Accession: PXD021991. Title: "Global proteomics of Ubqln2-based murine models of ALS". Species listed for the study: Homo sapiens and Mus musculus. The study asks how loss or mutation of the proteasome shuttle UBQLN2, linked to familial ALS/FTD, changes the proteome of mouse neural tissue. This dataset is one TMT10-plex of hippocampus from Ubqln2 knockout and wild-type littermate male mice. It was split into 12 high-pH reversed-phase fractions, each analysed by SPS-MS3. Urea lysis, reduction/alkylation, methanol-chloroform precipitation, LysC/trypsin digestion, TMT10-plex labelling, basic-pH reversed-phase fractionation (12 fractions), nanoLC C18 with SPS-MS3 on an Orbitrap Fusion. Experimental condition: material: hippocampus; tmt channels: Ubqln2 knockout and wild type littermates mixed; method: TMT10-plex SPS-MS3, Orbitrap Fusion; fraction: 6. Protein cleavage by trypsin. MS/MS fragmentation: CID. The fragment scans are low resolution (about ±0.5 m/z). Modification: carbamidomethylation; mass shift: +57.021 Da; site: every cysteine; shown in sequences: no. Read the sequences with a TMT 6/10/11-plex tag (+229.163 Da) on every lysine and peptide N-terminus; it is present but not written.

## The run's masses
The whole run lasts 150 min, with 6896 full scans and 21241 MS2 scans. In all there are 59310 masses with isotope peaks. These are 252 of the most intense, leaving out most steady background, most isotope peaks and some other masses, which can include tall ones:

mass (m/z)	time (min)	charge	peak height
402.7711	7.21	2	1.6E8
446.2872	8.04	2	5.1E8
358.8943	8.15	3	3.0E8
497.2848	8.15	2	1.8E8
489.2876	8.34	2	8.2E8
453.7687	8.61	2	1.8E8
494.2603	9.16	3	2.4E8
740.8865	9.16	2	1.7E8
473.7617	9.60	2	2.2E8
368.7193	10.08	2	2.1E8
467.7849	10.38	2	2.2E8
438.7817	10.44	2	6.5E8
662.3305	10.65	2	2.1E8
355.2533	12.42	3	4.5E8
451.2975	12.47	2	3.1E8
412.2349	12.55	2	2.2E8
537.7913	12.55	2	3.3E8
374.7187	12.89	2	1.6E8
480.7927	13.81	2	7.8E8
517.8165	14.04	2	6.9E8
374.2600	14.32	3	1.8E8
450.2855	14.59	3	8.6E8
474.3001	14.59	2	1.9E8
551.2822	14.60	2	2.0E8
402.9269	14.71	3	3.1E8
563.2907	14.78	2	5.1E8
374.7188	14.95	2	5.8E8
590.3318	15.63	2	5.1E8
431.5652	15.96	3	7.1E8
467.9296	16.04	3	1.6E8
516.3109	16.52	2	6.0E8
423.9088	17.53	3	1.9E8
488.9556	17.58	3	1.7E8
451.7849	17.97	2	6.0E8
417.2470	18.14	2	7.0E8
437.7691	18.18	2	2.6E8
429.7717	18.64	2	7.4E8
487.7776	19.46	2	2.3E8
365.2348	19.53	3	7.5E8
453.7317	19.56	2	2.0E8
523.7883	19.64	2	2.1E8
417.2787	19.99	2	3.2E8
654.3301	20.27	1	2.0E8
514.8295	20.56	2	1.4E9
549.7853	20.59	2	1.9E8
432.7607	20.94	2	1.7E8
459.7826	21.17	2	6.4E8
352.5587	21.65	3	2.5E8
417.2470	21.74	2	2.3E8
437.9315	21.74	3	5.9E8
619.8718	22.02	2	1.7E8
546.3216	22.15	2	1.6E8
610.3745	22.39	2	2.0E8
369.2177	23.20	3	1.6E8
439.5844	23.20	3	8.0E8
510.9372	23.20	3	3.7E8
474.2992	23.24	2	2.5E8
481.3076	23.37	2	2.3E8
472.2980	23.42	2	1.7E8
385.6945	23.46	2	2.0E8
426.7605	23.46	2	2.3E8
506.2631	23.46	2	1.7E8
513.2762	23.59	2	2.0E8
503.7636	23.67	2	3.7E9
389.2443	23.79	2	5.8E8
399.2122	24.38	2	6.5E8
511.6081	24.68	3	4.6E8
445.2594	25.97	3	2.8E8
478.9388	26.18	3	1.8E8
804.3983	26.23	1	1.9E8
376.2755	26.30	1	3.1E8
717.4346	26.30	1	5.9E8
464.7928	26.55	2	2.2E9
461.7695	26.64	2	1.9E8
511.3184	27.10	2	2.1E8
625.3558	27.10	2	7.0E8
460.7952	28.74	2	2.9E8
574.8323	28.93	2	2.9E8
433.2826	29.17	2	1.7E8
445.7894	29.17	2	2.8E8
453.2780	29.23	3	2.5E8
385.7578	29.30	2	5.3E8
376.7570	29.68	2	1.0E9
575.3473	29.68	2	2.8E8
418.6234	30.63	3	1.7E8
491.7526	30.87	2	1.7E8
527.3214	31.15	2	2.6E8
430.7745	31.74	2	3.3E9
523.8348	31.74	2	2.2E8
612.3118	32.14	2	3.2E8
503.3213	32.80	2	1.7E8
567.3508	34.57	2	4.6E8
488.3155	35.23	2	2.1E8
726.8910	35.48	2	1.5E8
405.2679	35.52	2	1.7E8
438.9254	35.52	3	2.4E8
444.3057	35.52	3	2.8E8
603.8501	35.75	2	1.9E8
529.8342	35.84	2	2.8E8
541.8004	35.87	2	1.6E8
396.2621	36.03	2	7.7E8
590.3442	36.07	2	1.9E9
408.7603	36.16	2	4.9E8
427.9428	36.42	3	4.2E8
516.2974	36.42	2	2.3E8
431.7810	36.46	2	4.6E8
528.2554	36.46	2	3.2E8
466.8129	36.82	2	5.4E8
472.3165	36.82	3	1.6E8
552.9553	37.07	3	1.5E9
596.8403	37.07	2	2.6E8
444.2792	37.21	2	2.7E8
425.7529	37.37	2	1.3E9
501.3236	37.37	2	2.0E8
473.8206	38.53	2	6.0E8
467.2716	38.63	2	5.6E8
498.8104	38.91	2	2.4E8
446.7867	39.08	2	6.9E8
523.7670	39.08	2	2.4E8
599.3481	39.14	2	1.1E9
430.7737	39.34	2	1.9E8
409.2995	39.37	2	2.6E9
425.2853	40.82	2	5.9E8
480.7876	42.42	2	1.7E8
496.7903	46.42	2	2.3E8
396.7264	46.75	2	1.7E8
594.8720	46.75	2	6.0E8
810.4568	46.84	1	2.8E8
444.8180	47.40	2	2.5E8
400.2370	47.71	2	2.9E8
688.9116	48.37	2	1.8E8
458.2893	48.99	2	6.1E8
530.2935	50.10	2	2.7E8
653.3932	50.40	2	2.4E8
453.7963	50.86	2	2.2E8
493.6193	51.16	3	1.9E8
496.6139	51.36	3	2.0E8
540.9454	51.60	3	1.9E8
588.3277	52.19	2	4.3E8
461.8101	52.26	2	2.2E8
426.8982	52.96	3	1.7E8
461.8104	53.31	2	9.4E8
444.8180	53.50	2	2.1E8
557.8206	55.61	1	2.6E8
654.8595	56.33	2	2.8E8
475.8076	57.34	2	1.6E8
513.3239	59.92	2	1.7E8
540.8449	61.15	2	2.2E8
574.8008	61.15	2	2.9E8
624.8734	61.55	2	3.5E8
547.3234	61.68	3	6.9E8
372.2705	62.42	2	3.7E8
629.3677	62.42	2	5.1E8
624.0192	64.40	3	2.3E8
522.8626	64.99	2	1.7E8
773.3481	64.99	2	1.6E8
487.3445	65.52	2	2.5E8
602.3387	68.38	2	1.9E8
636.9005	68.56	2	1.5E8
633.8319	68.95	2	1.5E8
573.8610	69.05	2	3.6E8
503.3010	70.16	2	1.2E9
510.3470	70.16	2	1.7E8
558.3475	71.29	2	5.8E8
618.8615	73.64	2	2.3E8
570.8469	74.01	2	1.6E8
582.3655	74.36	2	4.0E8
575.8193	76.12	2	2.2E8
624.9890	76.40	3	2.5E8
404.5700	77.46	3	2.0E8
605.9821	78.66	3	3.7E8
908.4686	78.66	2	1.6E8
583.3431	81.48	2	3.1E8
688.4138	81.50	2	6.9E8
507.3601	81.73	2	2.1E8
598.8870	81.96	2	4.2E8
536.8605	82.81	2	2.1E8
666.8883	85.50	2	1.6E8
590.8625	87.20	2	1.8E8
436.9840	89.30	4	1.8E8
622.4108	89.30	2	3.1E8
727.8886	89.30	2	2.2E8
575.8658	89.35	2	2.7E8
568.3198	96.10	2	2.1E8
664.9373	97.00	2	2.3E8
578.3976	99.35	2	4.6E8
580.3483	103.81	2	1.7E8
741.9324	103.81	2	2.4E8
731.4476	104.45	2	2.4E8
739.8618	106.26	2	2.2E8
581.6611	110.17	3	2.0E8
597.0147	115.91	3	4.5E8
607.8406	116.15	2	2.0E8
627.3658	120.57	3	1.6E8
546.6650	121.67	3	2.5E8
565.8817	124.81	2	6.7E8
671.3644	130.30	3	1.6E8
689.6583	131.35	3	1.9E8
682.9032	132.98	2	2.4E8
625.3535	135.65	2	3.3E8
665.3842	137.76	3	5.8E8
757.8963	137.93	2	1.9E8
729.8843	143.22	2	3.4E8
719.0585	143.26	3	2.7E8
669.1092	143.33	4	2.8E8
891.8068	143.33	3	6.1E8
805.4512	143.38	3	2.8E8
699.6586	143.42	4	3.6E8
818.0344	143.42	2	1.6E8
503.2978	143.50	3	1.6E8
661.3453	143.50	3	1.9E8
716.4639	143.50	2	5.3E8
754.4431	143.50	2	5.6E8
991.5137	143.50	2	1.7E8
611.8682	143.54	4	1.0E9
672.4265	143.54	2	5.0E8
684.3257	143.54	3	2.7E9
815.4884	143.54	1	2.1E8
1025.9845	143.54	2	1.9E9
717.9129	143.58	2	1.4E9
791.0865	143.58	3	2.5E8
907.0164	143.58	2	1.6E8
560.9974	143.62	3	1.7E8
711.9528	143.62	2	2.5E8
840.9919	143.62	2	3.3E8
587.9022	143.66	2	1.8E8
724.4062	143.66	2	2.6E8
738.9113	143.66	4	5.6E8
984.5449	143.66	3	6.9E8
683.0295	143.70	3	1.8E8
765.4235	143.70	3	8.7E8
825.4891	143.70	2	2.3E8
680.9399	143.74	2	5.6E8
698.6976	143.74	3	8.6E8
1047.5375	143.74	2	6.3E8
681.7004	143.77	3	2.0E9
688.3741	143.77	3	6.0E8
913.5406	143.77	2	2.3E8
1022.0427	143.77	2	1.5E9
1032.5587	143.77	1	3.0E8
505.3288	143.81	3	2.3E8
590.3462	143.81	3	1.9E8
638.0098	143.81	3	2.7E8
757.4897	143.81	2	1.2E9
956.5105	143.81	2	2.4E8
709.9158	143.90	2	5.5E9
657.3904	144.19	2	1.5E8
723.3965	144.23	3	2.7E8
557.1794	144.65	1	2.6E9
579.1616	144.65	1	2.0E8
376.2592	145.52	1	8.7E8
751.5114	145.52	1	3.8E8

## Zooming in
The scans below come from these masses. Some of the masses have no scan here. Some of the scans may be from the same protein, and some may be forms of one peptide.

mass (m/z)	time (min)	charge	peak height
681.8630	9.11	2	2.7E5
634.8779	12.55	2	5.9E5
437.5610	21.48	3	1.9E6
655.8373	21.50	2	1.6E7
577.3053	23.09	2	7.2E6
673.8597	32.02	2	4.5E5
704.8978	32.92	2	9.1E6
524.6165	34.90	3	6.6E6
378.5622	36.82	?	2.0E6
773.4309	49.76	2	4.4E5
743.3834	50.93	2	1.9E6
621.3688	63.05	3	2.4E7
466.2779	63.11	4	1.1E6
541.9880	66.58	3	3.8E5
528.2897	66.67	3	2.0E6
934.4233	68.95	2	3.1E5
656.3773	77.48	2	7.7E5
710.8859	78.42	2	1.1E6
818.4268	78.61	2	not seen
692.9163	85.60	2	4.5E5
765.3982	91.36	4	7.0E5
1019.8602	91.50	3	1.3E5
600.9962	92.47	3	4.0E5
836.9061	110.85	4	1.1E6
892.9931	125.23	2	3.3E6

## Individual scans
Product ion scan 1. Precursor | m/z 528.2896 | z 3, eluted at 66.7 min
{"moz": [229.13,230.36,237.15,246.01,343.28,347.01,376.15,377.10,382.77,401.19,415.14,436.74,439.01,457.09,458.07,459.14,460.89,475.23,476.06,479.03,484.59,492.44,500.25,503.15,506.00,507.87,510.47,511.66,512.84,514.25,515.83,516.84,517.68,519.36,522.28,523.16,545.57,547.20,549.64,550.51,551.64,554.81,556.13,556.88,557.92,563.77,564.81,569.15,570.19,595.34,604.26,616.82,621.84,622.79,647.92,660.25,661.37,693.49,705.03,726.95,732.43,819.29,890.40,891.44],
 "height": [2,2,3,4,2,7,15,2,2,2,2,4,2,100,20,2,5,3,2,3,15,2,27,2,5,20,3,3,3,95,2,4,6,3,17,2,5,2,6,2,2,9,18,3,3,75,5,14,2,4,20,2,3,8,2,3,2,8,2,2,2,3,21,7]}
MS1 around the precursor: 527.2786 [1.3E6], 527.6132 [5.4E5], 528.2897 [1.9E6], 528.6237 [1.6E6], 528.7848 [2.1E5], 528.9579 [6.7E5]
Ion assignments:
457.09 → y5
556.13 → y6 +V
693.49 → y7 +H
347.01 → y7(2+)
382.77 → y8(2+) +A
507.87 → y10(2+) +YS
569.15 → b3 +LPE
732.43 → b4 +Y
819.29 → b5 +S
890.40 → b6 +A
514.25 → b7(2+) +H
563.77 → b8(2+) +V
554.81 → b8-H2O(2+)
522.28 → parent-H2O(3+)
458.07 → y5+i
570.19 → b3+i
891.44 → b6+i
Candidate: LPEYSAHVPAGGR
Chance of being right: 99%
Runners-up: none
Protein: Capping protein inhibiting regulator of actin like (Cracdl, E9Q3M9)

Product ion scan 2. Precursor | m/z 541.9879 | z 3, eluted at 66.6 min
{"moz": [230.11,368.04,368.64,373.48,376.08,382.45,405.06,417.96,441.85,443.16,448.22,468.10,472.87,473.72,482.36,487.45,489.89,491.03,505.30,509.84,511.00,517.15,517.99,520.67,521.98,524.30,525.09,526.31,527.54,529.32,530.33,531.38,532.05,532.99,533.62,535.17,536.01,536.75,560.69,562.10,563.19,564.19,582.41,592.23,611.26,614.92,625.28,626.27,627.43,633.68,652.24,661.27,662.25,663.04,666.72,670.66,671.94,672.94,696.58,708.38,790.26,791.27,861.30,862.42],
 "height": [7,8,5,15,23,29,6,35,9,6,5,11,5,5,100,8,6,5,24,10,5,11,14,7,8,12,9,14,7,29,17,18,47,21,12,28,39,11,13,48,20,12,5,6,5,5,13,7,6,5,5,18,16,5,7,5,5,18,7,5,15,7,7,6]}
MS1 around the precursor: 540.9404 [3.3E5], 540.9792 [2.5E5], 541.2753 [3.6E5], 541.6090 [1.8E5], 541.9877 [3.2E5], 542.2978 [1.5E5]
Ion assignments:
376.08 → y1 +K
505.30 → y2 +E
562.10 → y3 +G
661.27 → y4 +V
790.26 → y5 +E
861.30 → y6 +A
417.96 → b6(2+)
482.36 → b7(2+) +E
532.05 → b8(2+) +V
560.69 → b9(2+) +G
625.28 → b10(2+) +E
536.01 → parent-H2O(3+)
563.19 → y3+i
791.27 → y5+i
Candidate: VLPSHAEVGEK
Chance of being right: 99%
Runners-up: none
Protein: Msx2-interacting protein (Spen, Q62504)

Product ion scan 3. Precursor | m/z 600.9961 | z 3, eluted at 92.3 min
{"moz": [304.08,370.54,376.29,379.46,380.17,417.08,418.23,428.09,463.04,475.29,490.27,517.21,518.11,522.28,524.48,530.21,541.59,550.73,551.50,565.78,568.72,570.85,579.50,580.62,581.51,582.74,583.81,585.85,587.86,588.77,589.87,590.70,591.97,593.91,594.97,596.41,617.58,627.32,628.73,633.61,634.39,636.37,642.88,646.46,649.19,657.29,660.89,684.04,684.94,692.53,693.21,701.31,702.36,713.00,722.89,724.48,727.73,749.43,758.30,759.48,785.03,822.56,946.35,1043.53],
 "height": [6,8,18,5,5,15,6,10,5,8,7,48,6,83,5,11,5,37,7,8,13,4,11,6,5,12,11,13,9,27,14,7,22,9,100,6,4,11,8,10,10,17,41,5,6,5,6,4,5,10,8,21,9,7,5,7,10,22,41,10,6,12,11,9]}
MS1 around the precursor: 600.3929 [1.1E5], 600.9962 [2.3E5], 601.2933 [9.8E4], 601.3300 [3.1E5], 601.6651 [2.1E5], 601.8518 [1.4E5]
Ion assignments:
304.08 → y2 +ER
417.08 → y3 +L
530.21 → y4 +I
702.36 → y6 +TA
946.35 → y8 +PM[Oxidation]
1043.53 → y9 +P
522.28 → y9(2+)
642.88 → y12(2+) +PSG
517.21 → b3 +STV
701.31 → b5 +PS
758.30 → b6 +G
428.09 → b7(2+) +P
636.37 → b11(2+)
749.43 → b13(2+) +IL
627.32 → b11-H2O(2+)
550.73 → y10(2+) or b9(2+)
594.97 → parent-H2O(3+)
518.11 → b3+i
759.48 → b6+i
Candidate: STVPSGPPM[Oxidation]TAILER
Chance of being right: 99%
Runners-up: none
Protein: Myotubularin-related protein 5 (Sbf1, Q6ZPE2)

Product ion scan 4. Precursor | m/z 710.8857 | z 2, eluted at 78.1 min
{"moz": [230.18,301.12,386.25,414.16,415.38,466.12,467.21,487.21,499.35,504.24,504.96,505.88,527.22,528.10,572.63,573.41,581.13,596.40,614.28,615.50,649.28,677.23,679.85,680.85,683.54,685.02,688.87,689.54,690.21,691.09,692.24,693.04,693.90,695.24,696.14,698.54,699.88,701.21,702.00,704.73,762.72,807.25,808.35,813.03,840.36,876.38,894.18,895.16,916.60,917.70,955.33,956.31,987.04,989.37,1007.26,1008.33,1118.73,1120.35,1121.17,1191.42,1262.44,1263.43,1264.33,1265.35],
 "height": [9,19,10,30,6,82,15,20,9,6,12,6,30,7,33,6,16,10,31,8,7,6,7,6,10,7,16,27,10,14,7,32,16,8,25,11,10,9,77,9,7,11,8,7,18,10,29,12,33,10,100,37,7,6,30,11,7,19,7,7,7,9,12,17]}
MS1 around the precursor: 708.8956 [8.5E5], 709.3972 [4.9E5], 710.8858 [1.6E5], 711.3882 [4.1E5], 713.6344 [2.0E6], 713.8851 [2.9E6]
Ion assignments:
466.12 → y3 +YQR
581.13 → y4 +D
807.25 → y6 +PE
894.18 → y7 +S
1007.26 → y8 +L
504.24 → y8(2+)
1120.35 → y9 +L
301.12 → b1 +A
414.16 → b2 +L
527.22 → b3 +L
614.28 → b4 +S
840.36 → b6 +PE
955.33 → b7 +D
989.37 → y8-H2O
596.40 → b4-H2O
386.25 → a2
499.35 → a3
702.00 → parent-H2O(2+)
467.21 → y3+i
528.10 → b3+i
895.16 → y7+i
956.31 → b7+i
1008.33 → y8+i
1121.17 → y9+i
Candidate: ALLSPEDYQR
Chance of being right: 99%
Runners-up: none
Protein: RanBP-type and C3HC4-type zinc finger-containing protein 1 (Rbck1, Q9WUB0)

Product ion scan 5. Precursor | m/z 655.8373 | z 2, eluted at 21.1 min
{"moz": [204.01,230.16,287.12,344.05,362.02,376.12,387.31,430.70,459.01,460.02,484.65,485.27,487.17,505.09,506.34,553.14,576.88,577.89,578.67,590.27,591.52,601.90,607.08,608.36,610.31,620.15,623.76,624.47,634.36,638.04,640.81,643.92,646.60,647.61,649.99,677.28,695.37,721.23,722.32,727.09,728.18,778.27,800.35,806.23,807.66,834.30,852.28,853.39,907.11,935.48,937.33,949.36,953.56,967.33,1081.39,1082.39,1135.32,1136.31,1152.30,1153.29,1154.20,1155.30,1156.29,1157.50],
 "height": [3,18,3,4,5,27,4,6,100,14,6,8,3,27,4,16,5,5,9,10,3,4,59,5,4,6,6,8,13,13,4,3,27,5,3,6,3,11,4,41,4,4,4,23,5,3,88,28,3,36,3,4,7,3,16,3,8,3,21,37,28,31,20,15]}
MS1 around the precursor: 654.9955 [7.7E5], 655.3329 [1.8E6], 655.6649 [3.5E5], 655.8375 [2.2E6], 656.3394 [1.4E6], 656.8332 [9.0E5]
Ion assignments:
376.12 → y1 +K
505.09 → y2 +E
634.36 → y3 +E
721.23 → y4 +S
852.28 → y5 +M
967.33 → y6 +D
287.12 → b1 +G
344.05 → b2 +G
459.01 → b3 +D
590.27 → b4 +M
677.28 → b5 +S
806.23 → b6 +E
935.48 → b7 +E
487.17 → y2-H2O
834.30 → y5-H2O
949.36 → y6-H2O
778.27 → a6
646.60 → parent-H2O(2+)
460.02 → b3+i
722.32 → y4+i
853.39 → y5+i
Candidate: GGDMSEEK
Chance of being right: 99%
Runners-up: none
Protein: Thioredoxin-related transmembrane protein 2 (Tmx2, Q9D710)

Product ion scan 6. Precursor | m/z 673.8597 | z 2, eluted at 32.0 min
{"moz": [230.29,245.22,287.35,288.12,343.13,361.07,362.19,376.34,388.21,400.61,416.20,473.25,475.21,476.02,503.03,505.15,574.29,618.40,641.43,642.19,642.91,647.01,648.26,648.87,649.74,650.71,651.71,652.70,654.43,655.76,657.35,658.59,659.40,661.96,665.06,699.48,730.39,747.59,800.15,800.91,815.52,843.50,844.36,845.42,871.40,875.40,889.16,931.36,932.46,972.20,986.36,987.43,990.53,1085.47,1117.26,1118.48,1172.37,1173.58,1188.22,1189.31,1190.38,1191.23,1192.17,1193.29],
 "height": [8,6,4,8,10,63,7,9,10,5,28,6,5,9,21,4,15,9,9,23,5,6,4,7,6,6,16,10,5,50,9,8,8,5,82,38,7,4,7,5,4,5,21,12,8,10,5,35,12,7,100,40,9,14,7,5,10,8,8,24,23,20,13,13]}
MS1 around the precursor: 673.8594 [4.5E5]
Ion assignments:
361.07 → y3 +VSR
476.02 → y4 +D
648.26 → y6 +TA
844.36 → y8 +PV
931.36 → y9 +S
416.20 → b2 +GE
503.03 → b3 +S
871.40 → b7
986.36 → b8 +D
1085.47 → b9 +V
1172.37 → b10 +S
343.13 → y3-H2O
730.39 → y7-NH3
388.21 → a2
475.21 → a3
665.06 → parent-H2O(2+)
362.19 → y3+i
845.42 → y8+i
932.46 → y9+i
987.43 → b8+i
Candidate: GESPVTADVSR
Chance of being right: 99%
Runners-up: none
Protein: Stromal interaction molecule 2 (Stim2, P83093)

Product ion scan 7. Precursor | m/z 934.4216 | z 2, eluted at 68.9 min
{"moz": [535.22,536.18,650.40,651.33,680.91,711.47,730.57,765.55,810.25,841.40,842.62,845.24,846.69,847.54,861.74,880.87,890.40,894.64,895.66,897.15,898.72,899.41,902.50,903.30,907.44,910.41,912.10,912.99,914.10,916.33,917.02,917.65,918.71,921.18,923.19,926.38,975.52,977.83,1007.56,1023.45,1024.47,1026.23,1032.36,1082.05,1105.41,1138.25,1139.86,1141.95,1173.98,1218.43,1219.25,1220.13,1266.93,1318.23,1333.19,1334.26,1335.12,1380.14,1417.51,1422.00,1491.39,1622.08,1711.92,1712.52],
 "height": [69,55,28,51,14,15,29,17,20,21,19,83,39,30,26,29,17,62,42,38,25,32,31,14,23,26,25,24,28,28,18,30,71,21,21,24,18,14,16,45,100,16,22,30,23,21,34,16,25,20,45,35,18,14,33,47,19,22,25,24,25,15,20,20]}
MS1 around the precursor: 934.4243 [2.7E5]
Ion assignments:
535.22 → y4
650.40 → y5 +D
765.55 → y6 +D
894.64 → y7 +E
1023.45 → y8 +E
1138.25 → y9 +D
730.57 → b4
845.24 → b5 +D
1218.43 → b8 +EED
895.66 → y7+i
Candidate: MQLQDEEDDSLCR
Chance of being right: 99%
Runners-up: none
Protein: E3 ubiquitin-protein ligase RNF34 (Rnf34, Q99KR6)

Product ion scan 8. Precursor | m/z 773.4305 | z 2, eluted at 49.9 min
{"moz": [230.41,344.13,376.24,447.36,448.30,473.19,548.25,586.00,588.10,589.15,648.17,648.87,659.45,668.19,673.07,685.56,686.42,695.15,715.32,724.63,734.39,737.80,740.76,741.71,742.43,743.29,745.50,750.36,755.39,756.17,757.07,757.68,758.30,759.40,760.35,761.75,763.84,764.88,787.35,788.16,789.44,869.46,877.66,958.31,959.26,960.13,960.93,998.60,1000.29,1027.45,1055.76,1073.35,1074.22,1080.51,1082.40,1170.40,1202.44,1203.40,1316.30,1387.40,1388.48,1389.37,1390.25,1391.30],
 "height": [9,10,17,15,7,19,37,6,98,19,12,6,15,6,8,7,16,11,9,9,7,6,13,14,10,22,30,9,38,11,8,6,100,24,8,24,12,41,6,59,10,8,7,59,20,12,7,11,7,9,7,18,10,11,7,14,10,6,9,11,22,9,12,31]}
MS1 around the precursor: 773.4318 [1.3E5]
Ion assignments:
376.24 → y1 +K
447.36 → y2 +A
548.25 → y3 +T
758.30 → y5 +PI
958.31 → y7 +AE
1073.35 → y8 +D
1202.44 → y9 +E
344.13 → b1 +N
473.19 → b2 +E
588.10 → b3 +D
788.16 → b5 +AE
1170.40 → b9
869.46 → y6-H2O
1082.40 → b8-NH3
589.15 → b3+i
759.40 → y5+i
959.26 → y7+i
1074.22 → y8+i
1203.40 → y9+i
Candidate: NEDAEPITAK
Chance of being right: 99%
Runners-up: none
Protein: Protein enabled homolog (Enah, Q03173)

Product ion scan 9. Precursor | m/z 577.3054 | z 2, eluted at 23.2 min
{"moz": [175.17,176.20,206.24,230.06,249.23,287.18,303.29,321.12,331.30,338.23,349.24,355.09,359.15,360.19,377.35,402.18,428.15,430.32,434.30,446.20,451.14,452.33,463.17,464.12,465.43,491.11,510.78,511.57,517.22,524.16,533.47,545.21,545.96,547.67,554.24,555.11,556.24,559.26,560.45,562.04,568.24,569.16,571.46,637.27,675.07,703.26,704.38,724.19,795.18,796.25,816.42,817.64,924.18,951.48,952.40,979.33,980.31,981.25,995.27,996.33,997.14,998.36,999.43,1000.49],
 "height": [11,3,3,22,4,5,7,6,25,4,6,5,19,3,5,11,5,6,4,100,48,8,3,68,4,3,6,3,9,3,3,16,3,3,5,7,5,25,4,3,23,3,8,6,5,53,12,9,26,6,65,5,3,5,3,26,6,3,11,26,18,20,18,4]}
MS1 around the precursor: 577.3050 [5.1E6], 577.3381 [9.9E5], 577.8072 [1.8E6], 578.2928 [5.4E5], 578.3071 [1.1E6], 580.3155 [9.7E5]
Ion assignments:
175.17 → y1 +R
338.23 → y2 +Y
451.14 → y3 +L
637.27 → y5 +GE
724.19 → y6 +S
795.18 → y7 +A
359.15 → b1 +E
430.32 → b2 +A
517.22 → b3 +S
703.26 → b5 +GE
816.42 → b6 +L
979.33 → b7 +Y
321.12 → y2-NH3
331.30 → a1
402.18 → a2
568.24 → parent-H2O(2+)
360.19 → b1+i
452.33 → y3+i
704.38 → b5+i
796.25 → y7+i
980.31 → b7+i
Candidate: EASGELYR
Chance of being right: 98%
Runners-up: none
Protein: Kin of IRRE-like protein 3 (Kirrel3, Q8BR86)

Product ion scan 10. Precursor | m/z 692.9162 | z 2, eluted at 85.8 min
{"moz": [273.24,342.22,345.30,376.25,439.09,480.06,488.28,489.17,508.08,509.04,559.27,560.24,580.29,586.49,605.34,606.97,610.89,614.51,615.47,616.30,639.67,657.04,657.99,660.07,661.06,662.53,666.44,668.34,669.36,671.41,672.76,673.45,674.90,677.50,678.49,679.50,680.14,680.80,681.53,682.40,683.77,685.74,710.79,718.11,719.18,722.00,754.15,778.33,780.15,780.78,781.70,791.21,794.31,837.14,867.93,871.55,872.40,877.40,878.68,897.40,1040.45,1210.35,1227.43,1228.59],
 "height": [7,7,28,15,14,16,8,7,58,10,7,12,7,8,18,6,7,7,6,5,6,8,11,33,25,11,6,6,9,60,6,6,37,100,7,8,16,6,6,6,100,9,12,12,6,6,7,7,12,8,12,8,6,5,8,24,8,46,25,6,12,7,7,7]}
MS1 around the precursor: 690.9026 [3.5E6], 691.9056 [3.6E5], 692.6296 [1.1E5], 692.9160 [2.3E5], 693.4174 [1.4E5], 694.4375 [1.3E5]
Ion assignments:
376.25 → y1 +K
586.49 → y3 +PL
342.22 → y4(2+) +P
877.40 → y6 +PP
439.09 → y6(2+)
1040.45 → y7 +Y
345.30 → b1 +D
508.08 → b2 +Y
605.34 → b3 +P
666.44 → y4-NH3
480.06 → a2
683.77 → parent-H2O(2+)
509.04 → b2+i
Candidate: DYPPPPLK
Chance of being right: 99%
Runners-up: none
Protein: RNA-binding protein 6 (RBM6, P78332, Homo sapiens)

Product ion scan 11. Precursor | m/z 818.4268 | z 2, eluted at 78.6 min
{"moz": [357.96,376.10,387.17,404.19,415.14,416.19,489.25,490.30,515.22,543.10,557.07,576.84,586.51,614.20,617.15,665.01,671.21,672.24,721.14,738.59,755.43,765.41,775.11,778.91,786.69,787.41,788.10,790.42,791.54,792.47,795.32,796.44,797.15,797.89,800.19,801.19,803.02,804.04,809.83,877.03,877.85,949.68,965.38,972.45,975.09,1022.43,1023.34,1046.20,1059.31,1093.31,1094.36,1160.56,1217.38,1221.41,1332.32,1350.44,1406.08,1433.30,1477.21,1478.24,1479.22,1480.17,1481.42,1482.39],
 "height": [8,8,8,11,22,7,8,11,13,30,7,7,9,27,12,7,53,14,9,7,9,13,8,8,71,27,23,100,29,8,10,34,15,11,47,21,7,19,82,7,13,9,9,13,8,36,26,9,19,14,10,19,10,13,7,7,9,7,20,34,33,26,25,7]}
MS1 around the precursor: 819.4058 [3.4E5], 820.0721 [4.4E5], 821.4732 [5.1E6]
Ion assignments:
721.14 → y7
965.38 → y9 +FP
1022.43 → y10 +G
1093.31 → y11 +A
1221.41 → y12 +Q
415.14 → b2 +GQ
543.10 → b3 +Q
614.20 → b4 +A
671.21 → b5 +G
972.45 → b8 +FPG
1059.31 → b9 +S
1160.56 → b10 +T
1217.38 → b11 +G
800.19 → b6-H2O
387.17 → a2
515.22 → a3
416.19 → b2+i
672.24 → b5+i
1023.34 → y10+i
1094.36 → y11+i
Candidate: GQQAGFPGSTGPFR
Chance of being right: 99%
Runners-up: none
Protein: E3 ubiquitin-protein ligase RNF34 (Rnf34, Q99KR6)

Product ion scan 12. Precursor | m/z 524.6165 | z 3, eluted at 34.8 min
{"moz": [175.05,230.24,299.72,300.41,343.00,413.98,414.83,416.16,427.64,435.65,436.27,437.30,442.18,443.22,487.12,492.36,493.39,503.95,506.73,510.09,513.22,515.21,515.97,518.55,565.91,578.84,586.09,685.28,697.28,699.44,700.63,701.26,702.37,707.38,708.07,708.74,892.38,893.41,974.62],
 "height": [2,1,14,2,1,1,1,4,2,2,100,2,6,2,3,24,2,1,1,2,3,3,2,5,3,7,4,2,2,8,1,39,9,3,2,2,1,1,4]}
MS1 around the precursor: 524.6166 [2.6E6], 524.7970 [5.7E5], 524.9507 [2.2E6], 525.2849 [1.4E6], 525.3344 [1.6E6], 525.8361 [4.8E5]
Ion assignments:
175.05 → y1 +R
442.18 → y4 +PGL
299.72 → y5(2+) +R
436.27 → y8(2+) +TGD
578.84 → y11(2+) +AVD
416.16 → b2 +AD
487.12 → b3 +A
701.26 → b5 +VD
565.91 → b9(2+)
699.44 → b12(2+) +PGL
518.55 → parent-H2O(3+)
443.22 → y4+i
702.37 → b5+i
Candidate: ADAVDTGDRPGLR
Chance of being right: 99%
Runners-up: none
Protein: 3',5'-cyclic-AMP phosphodiesterase 4A (Pde4a, O89084)

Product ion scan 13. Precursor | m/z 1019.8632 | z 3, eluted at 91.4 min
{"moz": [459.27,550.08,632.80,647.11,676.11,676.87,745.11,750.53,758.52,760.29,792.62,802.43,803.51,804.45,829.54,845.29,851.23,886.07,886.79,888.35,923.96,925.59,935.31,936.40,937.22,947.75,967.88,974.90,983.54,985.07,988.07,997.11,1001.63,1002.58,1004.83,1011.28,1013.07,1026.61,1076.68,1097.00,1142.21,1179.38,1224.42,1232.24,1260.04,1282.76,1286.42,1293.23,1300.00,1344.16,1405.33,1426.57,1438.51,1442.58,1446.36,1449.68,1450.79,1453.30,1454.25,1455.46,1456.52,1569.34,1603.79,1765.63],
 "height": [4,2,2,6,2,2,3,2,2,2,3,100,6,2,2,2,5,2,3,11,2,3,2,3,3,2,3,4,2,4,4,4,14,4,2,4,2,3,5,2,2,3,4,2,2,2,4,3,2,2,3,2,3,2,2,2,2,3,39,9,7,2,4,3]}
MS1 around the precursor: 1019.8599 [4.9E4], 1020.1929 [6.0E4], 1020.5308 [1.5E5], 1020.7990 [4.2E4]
Ion assignments:
676.11 → y4
888.35 → y6 +PD
1286.42 → y10
1765.63 → y15
459.27 → b3 +GGD
1603.79 → b11
802.43 → b11(2+)
Candidate: GGDMSEEKPVDPAPTTVPDGENK
Chance of being right: 98%
Runners-up: none
Protein: Thioredoxin-related transmembrane protein 2 (Tmx2, Q9D710)

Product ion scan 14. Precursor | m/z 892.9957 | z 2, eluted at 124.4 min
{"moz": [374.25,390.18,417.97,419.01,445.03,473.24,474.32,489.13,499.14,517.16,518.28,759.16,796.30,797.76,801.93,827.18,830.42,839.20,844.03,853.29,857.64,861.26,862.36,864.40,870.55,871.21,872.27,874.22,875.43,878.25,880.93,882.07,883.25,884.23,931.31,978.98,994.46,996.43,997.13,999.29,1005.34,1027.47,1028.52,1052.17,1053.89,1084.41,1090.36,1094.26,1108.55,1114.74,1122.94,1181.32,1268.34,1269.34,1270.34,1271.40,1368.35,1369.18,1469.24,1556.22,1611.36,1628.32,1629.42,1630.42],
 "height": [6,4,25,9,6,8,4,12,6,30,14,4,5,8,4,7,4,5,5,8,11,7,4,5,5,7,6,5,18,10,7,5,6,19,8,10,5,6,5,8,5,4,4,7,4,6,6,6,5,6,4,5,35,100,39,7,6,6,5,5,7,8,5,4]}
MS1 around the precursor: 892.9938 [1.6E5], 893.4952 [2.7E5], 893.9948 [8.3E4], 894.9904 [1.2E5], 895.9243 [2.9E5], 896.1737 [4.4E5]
Ion assignments:
1027.47 → y9
1084.41 → y10 +G
1268.34 → y12 +PS
417.97 → b2 +ST
517.16 → b3 +V
499.14 → b3-H2O
390.18 → a2
489.13 → a3
419.01 → b2+i
518.28 → b3+i
Candidate: STVPSGPPMTAILER
Chance of being right: 95%
Runners-up: none
Protein: Myotubularin-related protein 5 (Sbf1, Q6ZPE2)

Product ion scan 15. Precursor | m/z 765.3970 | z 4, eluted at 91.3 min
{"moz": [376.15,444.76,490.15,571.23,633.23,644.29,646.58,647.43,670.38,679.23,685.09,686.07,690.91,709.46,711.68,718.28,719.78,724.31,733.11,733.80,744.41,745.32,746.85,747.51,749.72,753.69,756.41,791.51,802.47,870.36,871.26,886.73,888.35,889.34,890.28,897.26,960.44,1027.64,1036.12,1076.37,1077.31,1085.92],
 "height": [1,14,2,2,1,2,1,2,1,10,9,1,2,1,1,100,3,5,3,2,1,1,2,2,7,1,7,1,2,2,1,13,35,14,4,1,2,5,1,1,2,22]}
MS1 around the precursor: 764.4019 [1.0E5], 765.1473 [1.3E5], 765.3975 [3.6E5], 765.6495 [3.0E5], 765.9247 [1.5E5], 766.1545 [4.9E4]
Ion assignments:
888.35 → y6
444.76 → y6(2+)
679.23 → y11(2+)
802.47 → b11(2+)
886.73 → b13(2+) +PA
1085.92 → b17(2+)
889.34 → y6+i
Candidate: GGDMSEEKPVDPAPTTVPDGENK via the M+1 peak
Chance of being right: 90%
Runners-up: none
Protein: Thioredoxin-related transmembrane protein 2 (Tmx2, Q9D710)

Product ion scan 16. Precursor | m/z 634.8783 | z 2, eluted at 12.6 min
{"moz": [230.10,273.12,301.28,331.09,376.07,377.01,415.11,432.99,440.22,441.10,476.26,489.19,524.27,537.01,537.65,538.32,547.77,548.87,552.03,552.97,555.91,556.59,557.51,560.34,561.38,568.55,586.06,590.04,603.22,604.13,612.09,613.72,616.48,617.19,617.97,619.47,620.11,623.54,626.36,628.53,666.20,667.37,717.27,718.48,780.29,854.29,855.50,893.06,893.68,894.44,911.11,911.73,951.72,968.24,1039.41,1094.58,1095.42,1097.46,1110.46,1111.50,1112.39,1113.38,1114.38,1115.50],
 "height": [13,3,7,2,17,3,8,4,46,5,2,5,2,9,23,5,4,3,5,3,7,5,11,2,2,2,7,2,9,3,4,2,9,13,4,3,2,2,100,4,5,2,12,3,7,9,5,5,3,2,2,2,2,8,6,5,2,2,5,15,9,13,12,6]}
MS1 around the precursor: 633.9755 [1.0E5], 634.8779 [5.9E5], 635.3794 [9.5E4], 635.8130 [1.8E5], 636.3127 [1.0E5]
Ion assignments:
376.07 → y1 +K
489.19 → y2 +I
603.22 → y3 +N
717.27 → y4 +N
854.29 → y5 +H
415.11 → b2 +AN
552.03 → b3 +H
666.20 → b4 +N
780.29 → b5 +N
273.12 → a1
524.27 → a3
377.01 → y1+i
552.97 → b3+i
604.13 → y3+i
667.37 → b4+i
Candidate: ANHNNIK
Chance of being right: 98%
Runners-up: none
Protein: Rho GTPase-activating protein 44 (Arhgap44, Q5SSM3)

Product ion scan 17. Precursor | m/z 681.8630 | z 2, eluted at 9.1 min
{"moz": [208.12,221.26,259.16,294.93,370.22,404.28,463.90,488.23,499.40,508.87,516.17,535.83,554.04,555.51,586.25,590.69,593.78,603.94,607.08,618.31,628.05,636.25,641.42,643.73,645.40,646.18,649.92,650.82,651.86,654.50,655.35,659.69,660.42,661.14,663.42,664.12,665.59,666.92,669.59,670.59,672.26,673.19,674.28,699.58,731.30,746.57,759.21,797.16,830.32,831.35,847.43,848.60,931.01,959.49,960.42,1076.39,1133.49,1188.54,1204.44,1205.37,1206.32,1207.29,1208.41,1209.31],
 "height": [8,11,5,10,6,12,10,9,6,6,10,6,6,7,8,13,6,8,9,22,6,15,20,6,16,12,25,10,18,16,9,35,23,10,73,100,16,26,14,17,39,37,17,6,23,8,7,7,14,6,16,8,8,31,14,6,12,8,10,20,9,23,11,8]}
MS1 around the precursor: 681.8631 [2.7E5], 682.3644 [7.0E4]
Ion assignments:
404.28 → y3 +QTR
847.43 → y8
1076.39 → y10 +TQ
516.17 → b3 +GTQ
731.30 → b6 +TGG
830.32 → b7 +V
959.49 → b8 +E
1188.54 → b10 +QT
370.22 → b2-H2O
499.40 → b3-NH3
488.23 → a3 or y9(2+)
831.35 → b7+i
848.60 → y8+i
960.42 → b8+i
Candidate: GTQTGGVEQTR
Chance of being right: 99%
Runners-up: none
Protein: Msx2-interacting protein (Spen, Q62504)

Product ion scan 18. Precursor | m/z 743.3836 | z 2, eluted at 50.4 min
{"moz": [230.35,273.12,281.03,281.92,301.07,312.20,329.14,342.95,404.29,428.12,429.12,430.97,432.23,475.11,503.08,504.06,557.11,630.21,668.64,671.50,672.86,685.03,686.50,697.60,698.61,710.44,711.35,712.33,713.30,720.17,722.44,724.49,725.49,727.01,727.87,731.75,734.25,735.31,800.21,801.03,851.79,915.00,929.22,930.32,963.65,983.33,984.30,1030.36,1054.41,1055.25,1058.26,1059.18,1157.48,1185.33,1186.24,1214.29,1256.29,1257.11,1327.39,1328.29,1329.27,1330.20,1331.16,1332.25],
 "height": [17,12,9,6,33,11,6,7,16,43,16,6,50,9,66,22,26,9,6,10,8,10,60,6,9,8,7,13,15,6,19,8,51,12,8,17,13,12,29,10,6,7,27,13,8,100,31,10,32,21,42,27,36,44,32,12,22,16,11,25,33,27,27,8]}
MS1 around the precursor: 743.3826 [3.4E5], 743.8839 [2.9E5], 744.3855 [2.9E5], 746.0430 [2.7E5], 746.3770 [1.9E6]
Ion assignments:
329.14 → y3 +GPR
428.12 → y4 +V
557.11 → y5 +E
686.50 → y6 +E
983.33 → y9 +PAE
1054.41 → y10 +A
1185.33 → y11 +M
301.07 → b1 +A
432.23 → b2 +M
503.08 → b3 +A
800.21 → b6 +PAE
929.22 → b7 +E
1058.26 → b8 +E
1157.48 → b9 +V
1214.29 → b10 +G
273.12 → a1
404.29 → a2
475.11 → a3
1030.36 → a8
734.25 → parent-H2O(2+)
429.12 → y4+i
504.06 → b3+i
801.03 → b6+i
930.32 → b7+i
984.30 → y9+i
1055.25 → y10+i
1059.18 → b8+i
1186.24 → y11+i
Candidate: AMAPAEEEVGPR
Chance of being right: 99%
Runners-up: none
Protein: Calmodulin-regulated spectrin-associated protein 3 (Camsap3, Q80VC9)

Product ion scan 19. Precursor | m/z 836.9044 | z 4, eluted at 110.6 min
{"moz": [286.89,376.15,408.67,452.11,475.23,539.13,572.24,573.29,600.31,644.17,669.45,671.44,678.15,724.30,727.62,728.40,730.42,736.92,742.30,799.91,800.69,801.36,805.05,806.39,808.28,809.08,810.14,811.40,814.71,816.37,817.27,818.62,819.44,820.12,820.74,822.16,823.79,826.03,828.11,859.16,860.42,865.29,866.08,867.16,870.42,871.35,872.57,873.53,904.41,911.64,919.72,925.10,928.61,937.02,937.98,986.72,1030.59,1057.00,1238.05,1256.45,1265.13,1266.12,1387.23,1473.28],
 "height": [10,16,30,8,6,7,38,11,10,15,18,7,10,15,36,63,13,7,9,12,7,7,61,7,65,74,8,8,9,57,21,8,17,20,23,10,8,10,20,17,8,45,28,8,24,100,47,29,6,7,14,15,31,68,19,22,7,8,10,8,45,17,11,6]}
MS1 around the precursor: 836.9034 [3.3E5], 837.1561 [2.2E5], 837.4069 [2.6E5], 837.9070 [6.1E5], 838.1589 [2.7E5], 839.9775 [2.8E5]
Ion assignments:
376.15 → y1 +K
475.23 → y2 +V
572.24 → y3 +P
286.89 → y3(2+)
816.37 → y5 +PF
408.67 → y5(2+)
452.11 → y6(2+) +S
808.28 → y13(2+)
937.02 → y15(2+) +QE
986.72 → y16(2+) +V
1238.05 → y21(2+)
671.44 → b4
742.30 → b5 +A
871.35 → b6 +E
600.31 → b9(2+) +PCA
736.92 → b12(2+) +SSV
801.36 → b13(2+) +Q
865.29 → b14(2+) +E
1265.13 → b22(2+)
1387.23 → b24(2+) +PF
724.30 → b5-H2O or y11(2+)
573.29 → y3+i
817.27 → y5+i
Candidate: SPQEAEPCASSVQEPAN[Deamidated]GEDQSPFPVK
Chance of being right: 90%
Runners-up: SPQEAEPCASSVQEPANGEDQ[Deamidated]SPFPVK [10%]
The peaks do not settle the modification site.
Protein: Capping protein inhibiting regulator of actin like (Cracdl, E9Q3M9)

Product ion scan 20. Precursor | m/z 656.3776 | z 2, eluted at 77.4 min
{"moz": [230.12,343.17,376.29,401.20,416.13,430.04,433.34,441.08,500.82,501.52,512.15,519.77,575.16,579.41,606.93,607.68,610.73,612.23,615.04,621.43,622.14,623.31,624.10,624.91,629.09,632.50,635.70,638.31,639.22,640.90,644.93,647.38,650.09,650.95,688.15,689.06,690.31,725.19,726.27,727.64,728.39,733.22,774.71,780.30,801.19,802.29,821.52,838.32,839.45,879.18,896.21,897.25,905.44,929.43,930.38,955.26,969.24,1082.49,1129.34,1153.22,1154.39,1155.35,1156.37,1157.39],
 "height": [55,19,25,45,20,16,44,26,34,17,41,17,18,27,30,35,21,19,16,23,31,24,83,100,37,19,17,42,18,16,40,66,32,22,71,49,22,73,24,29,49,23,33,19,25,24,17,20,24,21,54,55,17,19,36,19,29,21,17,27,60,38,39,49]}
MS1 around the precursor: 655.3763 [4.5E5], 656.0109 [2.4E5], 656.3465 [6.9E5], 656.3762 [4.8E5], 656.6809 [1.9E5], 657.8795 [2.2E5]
Ion assignments:
376.29 → y1 +K
433.34 → y2 +G
733.22 → y5 +NSV
896.21 → y6 +Y
416.13 → b1 +W
579.41 → b2 +Y
780.30 → b4 +NS
647.38 → parent-H2O(2+)
Candidate: WYNSVGK
Chance of being right: 90%
Runners-up: none
Protein: Microfibrillar-associated protein 3-like (Mfap3l, Q9D3X9)

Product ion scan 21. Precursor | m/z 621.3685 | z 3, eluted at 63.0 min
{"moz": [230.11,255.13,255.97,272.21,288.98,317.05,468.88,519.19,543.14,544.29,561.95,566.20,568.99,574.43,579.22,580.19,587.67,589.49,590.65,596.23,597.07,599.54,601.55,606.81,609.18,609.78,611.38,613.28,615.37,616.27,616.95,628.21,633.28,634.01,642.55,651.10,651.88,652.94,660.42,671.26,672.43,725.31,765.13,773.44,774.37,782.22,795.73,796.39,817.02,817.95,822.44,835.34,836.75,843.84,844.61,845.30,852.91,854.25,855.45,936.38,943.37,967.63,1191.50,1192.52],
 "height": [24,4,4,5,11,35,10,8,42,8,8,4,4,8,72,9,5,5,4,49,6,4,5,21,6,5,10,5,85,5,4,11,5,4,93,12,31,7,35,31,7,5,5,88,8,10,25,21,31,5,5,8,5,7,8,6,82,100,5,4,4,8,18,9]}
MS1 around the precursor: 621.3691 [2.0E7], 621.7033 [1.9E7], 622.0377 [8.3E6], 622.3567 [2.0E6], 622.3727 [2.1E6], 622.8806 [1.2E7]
Ion assignments:
579.22 → y5
936.38 → y6 +K
468.88 → y6(2+)
519.19 → y7(2+) +T
1191.50 → y9 +PG
596.23 → y9(2+)
660.42 → y10(2+) +Q
773.44 → y12(2+) +PE
317.05 → b1 +S
543.14 → b3 +PE
671.26 → b4 +Q
642.55 → b8(2+)
795.73 → b11(2+) +PPL
844.61 → b12(2+) +P
633.28 → b8-H2O(2+)
835.34 → b12-H2O(2+)
288.98 → a1
615.37 → parent-H2O(3+)
544.29 → b3+i
580.19 → y5+i
672.43 → b4+i
1192.52 → y9+i
Candidate: SPEQPGTKPPLPR
Chance of being right: 99%
Runners-up: none
Protein: Capping protein inhibiting regulator of actin like (Cracdl, E9Q3M9)

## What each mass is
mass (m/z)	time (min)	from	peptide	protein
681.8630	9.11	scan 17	GTQTGGVEQTR	Spen
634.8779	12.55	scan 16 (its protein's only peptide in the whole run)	ANHNNIK	Arhgap44 (rests on one peptide)
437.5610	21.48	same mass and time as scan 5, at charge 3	GGDMSEEK	Tmx2
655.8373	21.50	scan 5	GGDMSEEK	Tmx2
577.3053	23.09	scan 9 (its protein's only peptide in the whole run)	EASGELYR	Kirrel3 (rests on one peptide)
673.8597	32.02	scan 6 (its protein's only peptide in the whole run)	GESPVTADVSR	Stim2 (rests on one peptide)
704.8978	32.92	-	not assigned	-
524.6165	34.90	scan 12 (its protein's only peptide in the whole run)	ADAVDTGDRPGLR	Pde4a (rests on one peptide)
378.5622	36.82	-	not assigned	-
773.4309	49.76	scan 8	NEDAEPITAK	Enah
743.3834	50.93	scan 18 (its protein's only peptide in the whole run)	AMAPAEEEVGPR	Camsap3 (rests on one peptide)
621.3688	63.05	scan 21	SPEQPGTKPPLPR	Cracdl
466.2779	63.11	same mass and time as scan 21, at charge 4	SPEQPGTKPPLPR	Cracdl
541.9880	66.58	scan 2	VLPSHAEVGEK	Spen
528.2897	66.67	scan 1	LPEYSAHVPAGGR	Cracdl
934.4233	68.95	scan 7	MQLQDEEDDSLCR	Rnf34
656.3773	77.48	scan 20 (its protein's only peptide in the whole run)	WYNSVGK	Mfap3l (rests on one peptide)
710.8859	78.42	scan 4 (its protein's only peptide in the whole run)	ALLSPEDYQR	Rbck1 (rests on one peptide)
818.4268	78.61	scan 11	GQQAGFPGSTGPFR	Rnf34
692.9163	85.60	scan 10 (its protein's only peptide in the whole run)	DYPPPPLK	RBM6 (rests on one peptide)
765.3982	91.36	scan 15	GGDMSEEKPVDPAPTTVPDGENK via the M+1 peak	Tmx2
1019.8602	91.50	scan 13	GGDMSEEKPVDPAPTTVPDGENK	Tmx2
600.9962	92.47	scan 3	STVPSGPPM[Oxidation]TAILER	Sbf1
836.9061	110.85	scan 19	SPQEAEPCASSVQEPAN[Deamidated]GEDQSPFPVK (site uncertain)	Cracdl
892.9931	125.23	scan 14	STVPSGPPMTAILER	Sbf1

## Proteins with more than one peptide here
- Scans 1, 19 and 21: 3 peptides of Capping protein inhibiting regulator of actin like (Cracdl, E9Q3M9). These scans cover residues 804-816, 867-893 and 961-973 of its 1175 residues.
- Scans 2 and 17: 2 peptides of Msx2-interacting protein (Spen, Q62504). These scans cover residues 961-971 and 3373-3383 of its 3644 residues.
- Scans 5, 13 and 15: 2 peptides of Thioredoxin-related transmembrane protein 2 (Tmx2, Q9D710). These scans cover residues 270-292 of its 295 residues.
- Scans 7 and 11: 2 peptides of E3 ubiquitin-protein ligase RNF34 (Rnf34, Q99KR6). These scans cover residues 27-40 and 318-330 of its 376 residues.